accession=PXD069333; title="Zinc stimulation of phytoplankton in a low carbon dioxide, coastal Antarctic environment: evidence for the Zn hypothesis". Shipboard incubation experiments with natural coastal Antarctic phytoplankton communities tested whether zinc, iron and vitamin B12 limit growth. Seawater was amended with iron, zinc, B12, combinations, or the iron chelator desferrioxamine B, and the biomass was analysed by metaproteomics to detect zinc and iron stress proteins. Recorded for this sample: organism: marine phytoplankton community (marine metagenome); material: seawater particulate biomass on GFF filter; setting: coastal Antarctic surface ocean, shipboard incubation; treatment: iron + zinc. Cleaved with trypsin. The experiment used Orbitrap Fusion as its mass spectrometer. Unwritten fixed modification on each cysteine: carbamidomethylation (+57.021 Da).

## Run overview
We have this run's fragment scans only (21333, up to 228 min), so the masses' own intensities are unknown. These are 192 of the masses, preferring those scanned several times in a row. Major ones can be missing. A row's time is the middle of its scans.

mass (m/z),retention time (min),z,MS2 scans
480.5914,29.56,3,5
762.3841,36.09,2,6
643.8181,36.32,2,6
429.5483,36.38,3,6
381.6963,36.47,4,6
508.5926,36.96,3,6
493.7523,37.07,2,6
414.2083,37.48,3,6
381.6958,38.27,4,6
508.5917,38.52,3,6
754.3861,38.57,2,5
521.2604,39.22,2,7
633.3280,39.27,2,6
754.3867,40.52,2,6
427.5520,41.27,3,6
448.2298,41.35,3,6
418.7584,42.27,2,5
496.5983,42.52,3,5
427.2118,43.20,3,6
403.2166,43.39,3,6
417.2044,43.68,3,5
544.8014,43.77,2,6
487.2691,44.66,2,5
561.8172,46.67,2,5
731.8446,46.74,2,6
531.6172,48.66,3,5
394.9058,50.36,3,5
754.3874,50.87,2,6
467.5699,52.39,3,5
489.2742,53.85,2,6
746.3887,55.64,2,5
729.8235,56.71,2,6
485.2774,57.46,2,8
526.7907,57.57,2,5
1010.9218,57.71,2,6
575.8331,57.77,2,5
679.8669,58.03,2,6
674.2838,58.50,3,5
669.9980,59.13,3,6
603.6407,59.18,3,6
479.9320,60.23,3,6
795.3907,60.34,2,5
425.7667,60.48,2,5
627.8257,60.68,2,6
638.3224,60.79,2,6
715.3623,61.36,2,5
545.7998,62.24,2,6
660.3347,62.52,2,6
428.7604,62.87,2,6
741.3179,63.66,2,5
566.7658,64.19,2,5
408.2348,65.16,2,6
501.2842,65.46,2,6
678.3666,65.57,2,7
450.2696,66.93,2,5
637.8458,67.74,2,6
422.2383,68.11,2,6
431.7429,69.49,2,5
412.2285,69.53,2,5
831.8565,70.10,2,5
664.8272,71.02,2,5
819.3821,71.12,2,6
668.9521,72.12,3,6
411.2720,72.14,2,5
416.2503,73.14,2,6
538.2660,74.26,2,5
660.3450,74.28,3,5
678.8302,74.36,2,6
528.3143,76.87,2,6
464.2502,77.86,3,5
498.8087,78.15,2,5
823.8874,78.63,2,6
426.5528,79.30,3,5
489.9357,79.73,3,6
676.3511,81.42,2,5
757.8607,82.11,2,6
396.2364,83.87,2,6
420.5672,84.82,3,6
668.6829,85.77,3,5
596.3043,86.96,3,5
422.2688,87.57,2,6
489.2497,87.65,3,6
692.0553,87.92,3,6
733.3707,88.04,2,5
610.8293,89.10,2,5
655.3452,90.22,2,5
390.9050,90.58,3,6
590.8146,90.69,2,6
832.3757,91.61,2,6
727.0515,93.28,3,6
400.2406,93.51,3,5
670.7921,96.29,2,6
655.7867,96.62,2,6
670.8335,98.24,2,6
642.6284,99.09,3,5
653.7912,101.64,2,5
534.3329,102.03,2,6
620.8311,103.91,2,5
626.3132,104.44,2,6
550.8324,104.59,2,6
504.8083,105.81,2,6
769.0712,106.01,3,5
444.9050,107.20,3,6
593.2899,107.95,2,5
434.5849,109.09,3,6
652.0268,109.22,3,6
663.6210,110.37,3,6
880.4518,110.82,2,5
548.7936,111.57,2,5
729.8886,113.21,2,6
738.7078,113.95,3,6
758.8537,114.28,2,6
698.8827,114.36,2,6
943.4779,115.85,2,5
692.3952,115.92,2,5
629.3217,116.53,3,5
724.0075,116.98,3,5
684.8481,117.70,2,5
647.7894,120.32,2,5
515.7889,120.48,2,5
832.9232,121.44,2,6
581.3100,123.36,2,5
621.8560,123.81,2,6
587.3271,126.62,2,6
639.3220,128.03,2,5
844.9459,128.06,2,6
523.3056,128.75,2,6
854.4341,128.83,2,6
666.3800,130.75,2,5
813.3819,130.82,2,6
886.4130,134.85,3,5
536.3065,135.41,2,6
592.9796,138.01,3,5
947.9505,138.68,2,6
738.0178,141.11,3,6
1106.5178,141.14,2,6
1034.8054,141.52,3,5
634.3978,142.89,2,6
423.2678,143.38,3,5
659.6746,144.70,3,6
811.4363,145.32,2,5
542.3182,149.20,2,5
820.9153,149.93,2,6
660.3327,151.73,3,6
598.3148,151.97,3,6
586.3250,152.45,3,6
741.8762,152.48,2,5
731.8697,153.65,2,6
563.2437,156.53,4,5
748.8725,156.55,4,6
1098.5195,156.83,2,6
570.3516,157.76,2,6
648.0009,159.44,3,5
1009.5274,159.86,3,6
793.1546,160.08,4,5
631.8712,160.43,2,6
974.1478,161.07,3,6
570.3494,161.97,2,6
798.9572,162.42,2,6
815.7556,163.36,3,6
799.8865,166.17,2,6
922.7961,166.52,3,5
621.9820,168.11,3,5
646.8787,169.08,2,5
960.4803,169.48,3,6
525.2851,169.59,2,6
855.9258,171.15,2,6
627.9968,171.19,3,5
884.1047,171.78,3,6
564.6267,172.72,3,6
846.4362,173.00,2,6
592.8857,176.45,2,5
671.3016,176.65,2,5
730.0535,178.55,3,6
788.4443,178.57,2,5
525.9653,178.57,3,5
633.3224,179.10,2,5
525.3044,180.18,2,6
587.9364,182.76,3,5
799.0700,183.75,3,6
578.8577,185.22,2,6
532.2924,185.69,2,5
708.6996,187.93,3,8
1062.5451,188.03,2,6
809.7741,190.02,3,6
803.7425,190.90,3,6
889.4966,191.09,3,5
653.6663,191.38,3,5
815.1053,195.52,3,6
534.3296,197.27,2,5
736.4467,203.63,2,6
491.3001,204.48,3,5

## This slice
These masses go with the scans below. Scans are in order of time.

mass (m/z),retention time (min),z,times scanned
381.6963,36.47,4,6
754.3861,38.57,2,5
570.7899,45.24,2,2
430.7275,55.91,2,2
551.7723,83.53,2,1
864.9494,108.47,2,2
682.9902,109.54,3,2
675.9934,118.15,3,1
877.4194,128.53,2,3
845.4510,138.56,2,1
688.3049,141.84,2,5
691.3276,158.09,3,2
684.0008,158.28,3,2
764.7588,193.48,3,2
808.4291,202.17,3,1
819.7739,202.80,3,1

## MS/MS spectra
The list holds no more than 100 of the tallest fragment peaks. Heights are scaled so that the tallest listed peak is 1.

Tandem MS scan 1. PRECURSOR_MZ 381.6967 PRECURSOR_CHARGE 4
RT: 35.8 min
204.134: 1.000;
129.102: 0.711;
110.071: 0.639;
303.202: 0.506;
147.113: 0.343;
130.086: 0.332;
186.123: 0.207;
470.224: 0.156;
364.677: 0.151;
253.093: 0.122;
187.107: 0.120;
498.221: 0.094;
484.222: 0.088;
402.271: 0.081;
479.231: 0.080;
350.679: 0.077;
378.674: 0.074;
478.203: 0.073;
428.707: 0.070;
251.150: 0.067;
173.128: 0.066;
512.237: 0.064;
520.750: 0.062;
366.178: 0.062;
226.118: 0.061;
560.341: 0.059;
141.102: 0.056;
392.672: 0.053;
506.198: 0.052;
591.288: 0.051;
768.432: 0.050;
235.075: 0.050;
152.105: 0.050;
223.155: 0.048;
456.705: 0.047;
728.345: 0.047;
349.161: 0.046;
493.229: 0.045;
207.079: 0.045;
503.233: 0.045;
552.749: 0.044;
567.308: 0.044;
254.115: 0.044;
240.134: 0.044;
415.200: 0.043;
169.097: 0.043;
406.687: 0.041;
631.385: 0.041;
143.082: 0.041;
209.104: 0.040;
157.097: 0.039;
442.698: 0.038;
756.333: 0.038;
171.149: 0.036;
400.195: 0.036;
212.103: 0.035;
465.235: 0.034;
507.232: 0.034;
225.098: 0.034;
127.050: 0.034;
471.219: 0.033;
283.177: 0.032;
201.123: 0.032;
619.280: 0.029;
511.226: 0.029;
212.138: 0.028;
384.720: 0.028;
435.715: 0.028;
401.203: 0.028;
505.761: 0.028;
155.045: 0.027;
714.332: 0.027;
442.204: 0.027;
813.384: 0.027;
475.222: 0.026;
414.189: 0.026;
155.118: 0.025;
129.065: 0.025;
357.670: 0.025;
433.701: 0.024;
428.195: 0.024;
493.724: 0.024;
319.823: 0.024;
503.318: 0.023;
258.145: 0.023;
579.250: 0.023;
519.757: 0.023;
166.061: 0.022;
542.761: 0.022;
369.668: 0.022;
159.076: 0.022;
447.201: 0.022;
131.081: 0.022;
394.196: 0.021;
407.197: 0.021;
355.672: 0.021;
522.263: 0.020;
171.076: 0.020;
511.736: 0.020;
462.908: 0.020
Peptide call: M(ox)SGVDHIHAGTVVGK 99%
Identified fragments: 204.134 y2; 129.102 y1-H2O; 110.071 H immonium; 303.202 y3; 147.113 y1; 130.086 y1-NH3; 186.123 y2-H2O; 253.093 DH internal; 187.107 y2-NH3; 402.271 y4; 378.674 b7++; 251.150 HI internal; 173.128 TV-CO internal; 366.178 DHI internal; 560.341 y6; 768.432 y8; 235.075 b2; 152.105 y3++; 223.155 HI-CO internal; 207.079 a2; 503.233 DHIH internal; 552.749 b11-H2O++; 567.308 y11++; 240.134 GTV-H2O internal; 209.104 HA internal; 157.097 GV internal; 756.333 b7; 225.098 DH-CO internal; 201.123 TV internal; 511.226 b10++; 384.720 y8++; 129.065 AG internal; 503.318 y5; 258.145 GTV internal; 579.250 b6-CH4SO; 369.668 b7-H2O++; 159.076 GT internal; 447.201 b8++; 131.081 GT-CO internal; 171.076 b2-CH4SO

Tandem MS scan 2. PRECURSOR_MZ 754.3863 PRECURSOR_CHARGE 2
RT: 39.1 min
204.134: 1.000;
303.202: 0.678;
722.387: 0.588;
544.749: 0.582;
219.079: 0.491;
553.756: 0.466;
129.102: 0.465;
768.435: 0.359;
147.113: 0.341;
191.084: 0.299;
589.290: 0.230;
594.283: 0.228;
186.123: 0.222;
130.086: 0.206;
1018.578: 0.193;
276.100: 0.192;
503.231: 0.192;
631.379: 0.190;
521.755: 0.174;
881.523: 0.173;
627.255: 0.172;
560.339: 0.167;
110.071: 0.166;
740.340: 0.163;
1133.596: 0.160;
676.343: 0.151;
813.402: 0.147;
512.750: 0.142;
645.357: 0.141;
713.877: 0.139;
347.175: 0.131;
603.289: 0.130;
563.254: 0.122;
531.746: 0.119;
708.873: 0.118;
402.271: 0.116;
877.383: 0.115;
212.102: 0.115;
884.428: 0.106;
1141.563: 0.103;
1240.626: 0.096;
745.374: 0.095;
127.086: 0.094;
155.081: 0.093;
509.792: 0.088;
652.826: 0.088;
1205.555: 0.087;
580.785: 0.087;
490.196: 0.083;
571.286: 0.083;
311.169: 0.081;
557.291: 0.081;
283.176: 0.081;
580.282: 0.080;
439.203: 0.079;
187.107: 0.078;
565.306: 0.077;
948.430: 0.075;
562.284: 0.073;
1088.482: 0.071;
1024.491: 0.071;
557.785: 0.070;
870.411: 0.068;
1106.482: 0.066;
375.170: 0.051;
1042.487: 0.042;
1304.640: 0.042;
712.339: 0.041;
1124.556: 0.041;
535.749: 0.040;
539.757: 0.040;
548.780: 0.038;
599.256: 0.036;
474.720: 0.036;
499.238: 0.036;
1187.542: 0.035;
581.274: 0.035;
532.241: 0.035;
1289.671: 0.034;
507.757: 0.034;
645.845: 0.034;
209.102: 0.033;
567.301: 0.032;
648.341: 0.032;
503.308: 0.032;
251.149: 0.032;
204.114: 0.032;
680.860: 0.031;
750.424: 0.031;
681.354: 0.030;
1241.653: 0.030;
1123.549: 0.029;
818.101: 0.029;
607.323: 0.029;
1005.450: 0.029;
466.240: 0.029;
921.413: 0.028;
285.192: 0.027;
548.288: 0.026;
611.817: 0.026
Peptide call: M(ox)AGVDHIHAGTVVGK 90%
Identified fragments: 204.134 y2; 303.202 y3; 722.387 parent-CH4SO++; 544.749 b11-H2O++; 219.079 b2; 553.756 b11++; 129.102 y1-H2O; 768.435 y8; 147.113 y1; 191.084 a2; 594.283 b12-H2O++; 186.123 y2-H2O; 130.086 y1-NH3; 1018.578 y10; 276.100 b3; 503.231 b10++; 631.379 y7; 881.523 y9; 627.255 b6; 560.339 y6; 110.071 H immonium; 740.340 b7; 1133.596 y11; 676.343 b7-CH4SO; 813.402 b8-CH4SO; 645.357 y13++; 347.175 a4; 603.289 b12++; 563.254 b6-CH4SO; 402.271 y4; 212.102 b3-CH4SO; 745.374 parent-H2O++; 155.081 b2-CH4SO; 509.792 y10++; 652.826 b13++; 1205.555 b12; 490.196 b5; 311.169 b4-CH4SO; 439.203 b8++; 187.107 y2-NH3; 948.430 b9; 1088.482 b11-H2O; 375.170 b4; 1304.640 b13; 712.339 a7; 599.256 a6; 474.720 b9++; 209.102 HA internal; 567.301 y11++; 251.149 HI internal; 680.860 y14++; 750.424 y8-H2O; 1005.450 b10; 285.192 y3-H2O

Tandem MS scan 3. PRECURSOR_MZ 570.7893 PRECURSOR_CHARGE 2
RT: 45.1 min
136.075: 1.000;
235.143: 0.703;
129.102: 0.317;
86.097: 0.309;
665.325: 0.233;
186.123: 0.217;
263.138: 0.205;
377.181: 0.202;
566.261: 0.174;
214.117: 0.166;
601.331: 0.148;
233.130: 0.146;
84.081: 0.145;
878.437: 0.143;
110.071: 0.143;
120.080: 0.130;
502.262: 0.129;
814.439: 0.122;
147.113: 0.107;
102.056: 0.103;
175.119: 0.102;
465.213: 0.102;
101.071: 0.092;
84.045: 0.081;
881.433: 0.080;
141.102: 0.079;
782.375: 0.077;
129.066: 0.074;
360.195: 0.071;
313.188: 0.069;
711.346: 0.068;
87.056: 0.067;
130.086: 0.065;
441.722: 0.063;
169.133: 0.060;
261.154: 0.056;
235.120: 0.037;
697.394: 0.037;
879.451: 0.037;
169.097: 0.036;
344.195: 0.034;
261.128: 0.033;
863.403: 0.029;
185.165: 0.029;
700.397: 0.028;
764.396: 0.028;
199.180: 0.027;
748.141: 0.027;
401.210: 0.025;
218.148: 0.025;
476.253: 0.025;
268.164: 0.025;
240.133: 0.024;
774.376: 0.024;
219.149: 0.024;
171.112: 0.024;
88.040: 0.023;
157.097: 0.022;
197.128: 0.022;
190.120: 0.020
Peptide call: YVNVVTGM(ox)GGK 99%
Identified fragments: 136.075 Y immonium; 235.143 a2; 129.102 y1-H2O; 665.325 y7; 186.123 y2-H2O; 263.138 b2; 377.181 b3; 566.261 y6; 214.117 VN internal; 601.331 y7-CH4SO; 84.081 K-NH3 immonium; 878.437 y9; 502.262 y6-CH4SO; 814.439 y9-CH4SO; 147.113 y1; 465.213 y5; 313.188 VNV internal; 87.056 N immonium; 130.086 y1-NH3; 261.154 y3; 344.195 y4-CH4SO; 863.403 b8-NH3; 700.397 y8-CH4SO; 764.396 y8; 476.253 b4

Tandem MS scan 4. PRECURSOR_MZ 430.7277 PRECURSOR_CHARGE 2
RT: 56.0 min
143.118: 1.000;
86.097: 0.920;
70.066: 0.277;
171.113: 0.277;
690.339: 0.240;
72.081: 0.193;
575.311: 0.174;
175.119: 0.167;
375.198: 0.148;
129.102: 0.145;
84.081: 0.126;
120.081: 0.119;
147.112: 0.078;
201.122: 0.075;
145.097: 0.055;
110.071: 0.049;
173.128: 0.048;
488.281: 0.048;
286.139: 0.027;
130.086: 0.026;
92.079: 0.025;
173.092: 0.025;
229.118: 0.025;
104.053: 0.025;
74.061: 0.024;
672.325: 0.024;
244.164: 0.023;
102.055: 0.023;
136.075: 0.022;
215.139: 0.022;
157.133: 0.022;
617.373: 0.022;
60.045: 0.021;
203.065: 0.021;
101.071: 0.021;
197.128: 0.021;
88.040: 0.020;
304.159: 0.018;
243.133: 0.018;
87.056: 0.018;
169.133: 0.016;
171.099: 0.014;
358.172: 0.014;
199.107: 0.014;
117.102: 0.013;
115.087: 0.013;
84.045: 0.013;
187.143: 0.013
Peptide call: GLDSLAER 99%
Identified fragments: 143.118 a2; 86.097 L/I immonium; 171.113 b2; 690.339 y6; 575.311 y5; 175.119 y1; 375.198 y3; 201.122 SL internal; 173.128 SL-CO internal; 488.281 y4; 286.139 b3; 229.118 LD internal; 672.325 y6-H2O; 102.055 E immonium; 60.045 S immonium; 203.065 DS internal; 88.040 D immonium; 304.159 y2; 358.172 y3-NH3; 84.045 E-H2O immonium

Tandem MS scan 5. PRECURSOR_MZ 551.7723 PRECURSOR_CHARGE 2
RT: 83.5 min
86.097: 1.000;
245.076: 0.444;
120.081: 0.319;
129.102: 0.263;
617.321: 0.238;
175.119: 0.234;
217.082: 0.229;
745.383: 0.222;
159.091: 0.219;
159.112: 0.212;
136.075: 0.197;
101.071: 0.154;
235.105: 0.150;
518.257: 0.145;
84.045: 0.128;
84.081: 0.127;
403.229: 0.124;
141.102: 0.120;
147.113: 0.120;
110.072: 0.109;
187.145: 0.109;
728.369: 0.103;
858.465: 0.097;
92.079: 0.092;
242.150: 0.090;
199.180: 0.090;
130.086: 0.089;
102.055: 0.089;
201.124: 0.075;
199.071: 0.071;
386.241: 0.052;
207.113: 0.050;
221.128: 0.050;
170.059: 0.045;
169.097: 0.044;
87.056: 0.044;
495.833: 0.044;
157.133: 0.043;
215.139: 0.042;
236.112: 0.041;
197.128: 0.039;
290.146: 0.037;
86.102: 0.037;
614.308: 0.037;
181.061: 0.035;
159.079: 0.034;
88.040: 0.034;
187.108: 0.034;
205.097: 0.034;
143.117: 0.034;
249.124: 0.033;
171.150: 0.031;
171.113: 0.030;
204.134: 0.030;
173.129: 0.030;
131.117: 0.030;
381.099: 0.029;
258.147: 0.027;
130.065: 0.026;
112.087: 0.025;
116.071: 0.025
Peptide call: DEIQVDLDR 99%
Identified fragments: 86.097 L/I immonium; 245.076 b2; 617.321 y5; 175.119 y1; 217.082 a2; 745.383 y6; 101.071 Q immonium; 518.257 y4; 84.045 E-H2O immonium; 403.229 y3; 858.465 y7; 242.150 IQ internal; 102.055 E immonium; 290.146 y2; 88.040 a1; 112.087 R-NH3 immonium

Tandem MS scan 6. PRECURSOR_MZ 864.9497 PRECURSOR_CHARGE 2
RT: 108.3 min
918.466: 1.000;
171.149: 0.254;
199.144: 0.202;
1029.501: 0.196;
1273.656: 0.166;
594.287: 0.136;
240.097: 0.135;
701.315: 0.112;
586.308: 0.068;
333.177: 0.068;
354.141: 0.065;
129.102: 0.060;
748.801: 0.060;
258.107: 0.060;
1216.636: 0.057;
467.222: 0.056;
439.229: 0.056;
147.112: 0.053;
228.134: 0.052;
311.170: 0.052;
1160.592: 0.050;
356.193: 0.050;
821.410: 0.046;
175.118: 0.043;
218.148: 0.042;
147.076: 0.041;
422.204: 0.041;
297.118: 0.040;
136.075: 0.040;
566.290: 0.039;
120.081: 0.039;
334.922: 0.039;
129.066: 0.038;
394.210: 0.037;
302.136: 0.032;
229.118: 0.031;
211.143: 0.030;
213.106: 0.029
Peptide call: VVEQGGLQPGGLNFDAK 99%
Identified fragments: 918.466 y9; 171.149 a2; 199.144 b2; 1029.501 y10-NH3; 1273.656 y13; 594.287 y5; 240.097 EQ-H2O internal; 333.177 y3; 129.102 y1-H2O; 258.107 EQ internal; 1216.636 y12; 439.229 PGGLN internal; 147.112 y1; 228.134 LN internal; 356.193 QGGL internal; 821.410 y8; 218.148 y2; 120.081 F immonium; 229.118 VE internal

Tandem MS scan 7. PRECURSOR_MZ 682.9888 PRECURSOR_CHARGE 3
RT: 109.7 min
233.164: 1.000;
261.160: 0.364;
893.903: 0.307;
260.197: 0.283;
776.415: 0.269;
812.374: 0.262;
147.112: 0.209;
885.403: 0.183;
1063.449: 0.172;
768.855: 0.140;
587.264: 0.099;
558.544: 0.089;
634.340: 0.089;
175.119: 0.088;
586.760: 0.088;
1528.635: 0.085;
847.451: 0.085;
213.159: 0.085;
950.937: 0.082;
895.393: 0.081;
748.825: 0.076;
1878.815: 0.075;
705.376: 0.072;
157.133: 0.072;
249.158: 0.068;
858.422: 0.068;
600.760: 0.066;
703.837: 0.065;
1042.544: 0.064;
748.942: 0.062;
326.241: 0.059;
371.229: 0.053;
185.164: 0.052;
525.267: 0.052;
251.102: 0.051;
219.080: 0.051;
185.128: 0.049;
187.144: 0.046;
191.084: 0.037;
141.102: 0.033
Peptide call: FLYSMEGVNHAAATSGEIK with a sodium ion in place of a proton (+21.982 Da) (unlocalised) 90%
Identified fragments: 233.164 a2; 261.160 b2; 893.903 y17++; 260.197 y2; 776.415 y8; 812.374 y16++; 147.112 y1; 885.403 y17-NH3++; 1063.449 b9; 768.855 y15++; 634.340 y6; 847.451 y9; 950.937 b18++; 748.825 b14-H2O++; 705.376 y7; 600.760 b10++; 371.229 y3-H2O; 251.102 YS internal; 219.080 SM internal; 191.084 SM-CO internal

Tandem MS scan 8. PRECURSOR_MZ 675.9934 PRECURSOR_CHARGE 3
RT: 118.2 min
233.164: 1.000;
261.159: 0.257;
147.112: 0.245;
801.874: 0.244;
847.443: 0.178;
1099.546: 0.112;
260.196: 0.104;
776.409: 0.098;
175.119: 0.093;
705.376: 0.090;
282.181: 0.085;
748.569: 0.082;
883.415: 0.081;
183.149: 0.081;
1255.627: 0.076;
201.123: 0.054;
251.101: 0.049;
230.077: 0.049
Compared with scan 7, the neutral mass is about 20.99 Da lighter. Recurring here: scan 7's b2, y1, y2, y7, y8 and y9. Shifted by that mass, divided by the ion's charge: that scan's y16++ to 801.874.
Peptide call: FLYSMEGVN(deam)HAAATSGEIK 95%
Identified fragments: 233.164 a2; 261.159 b2; 147.112 y1; 801.874 y16++; 847.443 y9; 260.196 y2; 776.409 y8; 705.376 y7; 1255.627 y13; 251.101 YS internal

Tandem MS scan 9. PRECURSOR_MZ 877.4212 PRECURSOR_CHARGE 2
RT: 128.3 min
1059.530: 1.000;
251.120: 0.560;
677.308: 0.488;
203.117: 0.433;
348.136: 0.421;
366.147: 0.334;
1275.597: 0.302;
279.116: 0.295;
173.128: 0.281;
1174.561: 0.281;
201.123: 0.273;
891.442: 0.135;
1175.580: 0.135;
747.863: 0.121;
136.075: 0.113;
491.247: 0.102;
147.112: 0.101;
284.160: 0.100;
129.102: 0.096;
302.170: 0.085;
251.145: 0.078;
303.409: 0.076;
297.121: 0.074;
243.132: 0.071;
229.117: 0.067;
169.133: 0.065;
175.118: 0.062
Peptide call: FMSLTDPATLGEGDTAK 99%
Identified fragments: 1059.530 y11; 251.120 a2; 677.308 y7; 348.136 b3-H2O; 366.147 b3; 1275.597 y13; 279.116 b2; 1174.561 y12; 201.123 y2-NH3; 891.442 y9; 491.247 y5; 147.112 y1; 129.102 y1-H2O; 302.170 y3-NH3

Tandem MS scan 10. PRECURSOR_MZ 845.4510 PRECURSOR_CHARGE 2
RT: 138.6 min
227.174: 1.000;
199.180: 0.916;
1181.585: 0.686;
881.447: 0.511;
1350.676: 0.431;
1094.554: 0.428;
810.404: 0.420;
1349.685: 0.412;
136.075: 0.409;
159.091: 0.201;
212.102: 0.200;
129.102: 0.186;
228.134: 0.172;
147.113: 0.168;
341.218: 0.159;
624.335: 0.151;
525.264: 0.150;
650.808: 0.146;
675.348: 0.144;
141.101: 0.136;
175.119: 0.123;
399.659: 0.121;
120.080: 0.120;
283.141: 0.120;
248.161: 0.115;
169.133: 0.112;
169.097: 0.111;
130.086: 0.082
Peptide call: LLNPASGGVAWVNYTK 99%
Identified fragments: 227.174 b2; 199.180 a2; 1181.585 y11; 881.447 y7; 1094.554 y10; 810.404 y6; 1349.685 y13; 136.075 Y immonium; 159.091 W immonium; 212.102 NP internal; 129.102 y1-H2O; 228.134 LN internal; 147.113 y1; 341.218 b3; 624.335 y5; 525.264 y4; 675.348 y13++; 141.101 PA-CO internal; 283.141 NPA internal; 248.161 y2; 169.097 PA internal; 130.086 y1-NH3

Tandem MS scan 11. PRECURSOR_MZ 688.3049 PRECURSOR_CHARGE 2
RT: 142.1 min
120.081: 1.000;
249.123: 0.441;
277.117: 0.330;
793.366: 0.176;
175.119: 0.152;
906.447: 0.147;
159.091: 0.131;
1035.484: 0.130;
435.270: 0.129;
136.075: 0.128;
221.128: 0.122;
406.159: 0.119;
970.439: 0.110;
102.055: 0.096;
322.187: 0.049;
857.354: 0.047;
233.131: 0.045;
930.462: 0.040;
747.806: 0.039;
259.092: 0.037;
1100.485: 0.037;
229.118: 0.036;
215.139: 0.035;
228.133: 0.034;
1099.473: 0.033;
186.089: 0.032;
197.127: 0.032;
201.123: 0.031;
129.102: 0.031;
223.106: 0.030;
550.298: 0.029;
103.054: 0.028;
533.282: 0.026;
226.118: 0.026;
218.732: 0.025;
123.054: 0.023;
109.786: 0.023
Peptide call: FEELCM(ox)DLFR 99%
Identified fragments: 120.081 F immonium; 249.123 a2; 277.117 b2; 793.366 y6-CH4SO; 175.119 y1; 906.447 y7-CH4SO; 1035.484 y8-CH4SO; 435.270 y3; 406.159 b3; 970.439 y7; 102.055 E immonium; 322.187 y2; 857.354 y6; 259.092 EE internal; 1100.485 y8 M+1; 229.118 DL internal; 1099.473 y8; 201.123 DL-CO internal; 550.298 y4; 533.282 y4-NH3

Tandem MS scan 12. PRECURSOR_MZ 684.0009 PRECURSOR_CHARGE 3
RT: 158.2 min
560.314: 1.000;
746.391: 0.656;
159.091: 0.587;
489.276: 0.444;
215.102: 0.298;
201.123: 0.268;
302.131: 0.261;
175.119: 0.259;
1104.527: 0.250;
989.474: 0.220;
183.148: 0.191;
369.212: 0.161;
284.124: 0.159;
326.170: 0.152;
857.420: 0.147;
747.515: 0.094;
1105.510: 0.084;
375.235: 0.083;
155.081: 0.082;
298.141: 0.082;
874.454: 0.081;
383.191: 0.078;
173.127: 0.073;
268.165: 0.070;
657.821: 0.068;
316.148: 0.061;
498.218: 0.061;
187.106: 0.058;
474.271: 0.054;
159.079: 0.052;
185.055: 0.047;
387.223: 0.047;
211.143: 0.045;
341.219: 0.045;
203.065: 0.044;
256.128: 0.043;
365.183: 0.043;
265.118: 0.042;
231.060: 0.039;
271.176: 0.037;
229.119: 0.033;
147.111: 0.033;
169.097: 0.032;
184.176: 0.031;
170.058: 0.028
Peptide call: VDSLYTGPLDDQWANSIR 99%
Identified fragments: 560.314 y5; 746.391 y6; 159.091 W immonium; 489.276 y4; 215.102 b2; 201.123 SL internal; 302.131 b3; 175.119 y1; 989.474 y8; 183.148 PL-CO internal; 369.212 TGPL internal; 284.124 b3-H2O; 326.170 PLD internal; 857.420 y7-NH3; 375.235 y3; 155.081 GP internal; 298.141 DSL-H2O internal; 874.454 y7; 383.191 GPLD internal; 173.127 SL-CO internal; 268.165 GPL internal; 657.821 y11++; 316.148 DSL internal; 187.106 a2; 185.055 DS-H2O internal; 211.143 PL internal; 203.065 DS internal; 256.128 TGP internal; 365.183 y6-NH3++; 265.118 YT internal; 231.060 DD internal; 271.176 y2-NH3; 229.119 LD internal

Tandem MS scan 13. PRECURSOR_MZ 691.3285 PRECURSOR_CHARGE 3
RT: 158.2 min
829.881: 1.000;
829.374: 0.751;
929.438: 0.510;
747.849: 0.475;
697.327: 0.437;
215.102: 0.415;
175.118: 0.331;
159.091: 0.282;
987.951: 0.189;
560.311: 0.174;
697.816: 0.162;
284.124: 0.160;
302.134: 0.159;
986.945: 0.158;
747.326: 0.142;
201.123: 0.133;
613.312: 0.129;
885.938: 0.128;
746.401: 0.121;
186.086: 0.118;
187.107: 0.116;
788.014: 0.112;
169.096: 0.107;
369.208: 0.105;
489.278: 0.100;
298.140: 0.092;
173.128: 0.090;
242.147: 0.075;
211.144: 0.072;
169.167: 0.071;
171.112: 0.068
Compared with scan 12, the neutral mass is about 21.98 Da heavier. Recurring here: that scan's b2, b3, y1, y4, y5 and y6.
Peptide call: VDSLYTGPLDDQWANSIR and a sodium ion in place of a proton (+21.982 Da), position not fixed by the fragments 90%
Identified fragments: 829.881 y14++ M+1; 829.374 y14++; 929.438 y16++; 747.849 y13++; 697.327 y12++; 215.102 b2; 175.118 y1; 159.091 W immonium; 560.311 y5; 284.124 b3-H2O; 302.134 b3; 986.945 y17++; 201.123 SL internal; 885.938 y15++; 746.401 y6; 186.086 AN internal; 187.107 a2; 489.278 y4; 173.128 SL-CO internal; 211.144 PL internal

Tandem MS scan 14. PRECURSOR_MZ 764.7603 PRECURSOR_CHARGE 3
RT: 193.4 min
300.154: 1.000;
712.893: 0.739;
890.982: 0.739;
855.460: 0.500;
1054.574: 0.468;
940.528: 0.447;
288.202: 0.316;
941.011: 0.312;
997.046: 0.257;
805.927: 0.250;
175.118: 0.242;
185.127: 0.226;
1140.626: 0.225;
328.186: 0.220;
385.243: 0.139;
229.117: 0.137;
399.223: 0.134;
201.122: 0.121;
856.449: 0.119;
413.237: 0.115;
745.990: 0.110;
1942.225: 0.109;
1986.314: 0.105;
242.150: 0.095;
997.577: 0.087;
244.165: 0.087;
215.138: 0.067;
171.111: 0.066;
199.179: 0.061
Peptide call: AIDLVAVADQRPIEALEAELR 99%
Identified fragments: 300.154 b3; 712.893 y12++; 890.982 y16++; 855.460 y15++; 1054.574 y19++; 288.202 y2; 997.046 y18++; 805.927 y14++; 175.118 y1; 185.127 b2; 1140.626 y10; 328.186 DLV internal; 385.243 a4; 229.117 ID internal; 399.223 DLVA internal; 201.122 ID-CO internal; 413.237 b4; 242.150 AVA internal; 171.111 VA internal

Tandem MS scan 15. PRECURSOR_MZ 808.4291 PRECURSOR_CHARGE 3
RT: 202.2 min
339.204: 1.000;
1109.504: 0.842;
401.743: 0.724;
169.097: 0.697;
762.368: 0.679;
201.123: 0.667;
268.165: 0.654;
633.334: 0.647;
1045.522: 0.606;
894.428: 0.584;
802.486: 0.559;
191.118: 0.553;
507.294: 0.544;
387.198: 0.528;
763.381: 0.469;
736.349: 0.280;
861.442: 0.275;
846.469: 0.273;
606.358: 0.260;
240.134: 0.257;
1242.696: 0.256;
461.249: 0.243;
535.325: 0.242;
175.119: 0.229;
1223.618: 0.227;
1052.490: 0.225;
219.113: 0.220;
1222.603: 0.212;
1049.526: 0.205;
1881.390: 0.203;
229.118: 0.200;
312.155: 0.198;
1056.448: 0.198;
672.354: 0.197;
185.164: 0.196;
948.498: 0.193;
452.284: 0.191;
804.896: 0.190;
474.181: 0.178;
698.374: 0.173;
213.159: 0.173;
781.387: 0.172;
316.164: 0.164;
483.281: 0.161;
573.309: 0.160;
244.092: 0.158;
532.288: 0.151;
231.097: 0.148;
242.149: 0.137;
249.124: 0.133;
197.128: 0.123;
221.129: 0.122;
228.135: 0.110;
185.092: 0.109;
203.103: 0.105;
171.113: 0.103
Peptide call: AFPAVPAAVLTYLGGTSAAM(ox)LEEK 90%
Identified fragments: 339.204 AVPA internal; 1109.504 y11; 268.165 PAV internal; 894.428 y8; 191.118 a2; 507.294 PAVPAA internal; 387.198 b4; 736.349 y6; 240.134 PAA internal; 1052.490 y10; 219.113 b2; 1222.603 y12; 672.354 y6-CH4SO; 452.284 PAAVL internal; 316.164 b3; 242.149 AAV internal; 228.135 LGG internal; 203.103 y3++

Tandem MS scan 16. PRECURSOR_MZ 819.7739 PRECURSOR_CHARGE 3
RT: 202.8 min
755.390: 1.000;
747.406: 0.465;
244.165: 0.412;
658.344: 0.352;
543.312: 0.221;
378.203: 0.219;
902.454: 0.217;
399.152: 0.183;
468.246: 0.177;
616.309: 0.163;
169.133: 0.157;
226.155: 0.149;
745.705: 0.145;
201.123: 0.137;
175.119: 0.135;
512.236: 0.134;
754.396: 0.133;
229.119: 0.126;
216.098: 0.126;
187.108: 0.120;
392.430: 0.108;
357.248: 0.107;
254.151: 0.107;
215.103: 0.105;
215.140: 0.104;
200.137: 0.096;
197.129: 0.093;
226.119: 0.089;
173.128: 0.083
Peptide call: TGFISQIIGPVVDVEFPN(deam)GELPK 90%
Identified fragments: 755.390 y7; 747.406 b7; 244.165 y2; 658.344 y6; 543.312 y5; 378.203 y7++; 902.454 y8; 399.152 PN(deam)GE internal; 616.309 b6-H2O; 169.133 PV-CO internal; 226.155 y2-H2O; 201.123 IS internal; 512.236 PN(deam)GEL internal; 229.119 VE internal; 216.098 SQ internal; 187.108 VD-CO internal; 357.248 y3; 254.151 GPV internal; 215.103 VD internal; 197.129 PV internal; 173.128 IS-CO internal

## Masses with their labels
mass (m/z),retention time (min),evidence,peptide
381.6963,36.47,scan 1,M(ox)SGVDHIHAGTVVGK
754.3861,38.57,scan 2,M(ox)AGVDHIHAGTVVGK
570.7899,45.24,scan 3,YVNVVTGM(ox)GGK
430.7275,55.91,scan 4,GLDSLAER
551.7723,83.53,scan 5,DEIQVDLDR
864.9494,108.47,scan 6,VVEQGGLQPGGLNFDAK
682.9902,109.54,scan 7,"FLYSMEGVNHAAATSGEIK and a sodium ion in place of a proton (+21.982 Da), position not fixed by the fragments"
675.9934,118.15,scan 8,FLYSMEGVN(deam)HAAATSGEIK
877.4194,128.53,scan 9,FMSLTDPATLGEGDTAK
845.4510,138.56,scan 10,LLNPASGGVAWVNYTK
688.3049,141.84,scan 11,FEELCM(ox)DLFR
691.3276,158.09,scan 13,VDSLYTGPLDDQWANSIR with a sodium ion in place of a proton (+21.982 Da); the site is not settled
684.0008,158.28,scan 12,VDSLYTGPLDDQWANSIR
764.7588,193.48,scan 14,AIDLVAVADQRPIEALEAELR
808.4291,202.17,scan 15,AFPAVPAAVLTYLGGTSAAM(ox)LEEK
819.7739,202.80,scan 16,TGFISQIIGPVVDVEFPN(deam)GELPK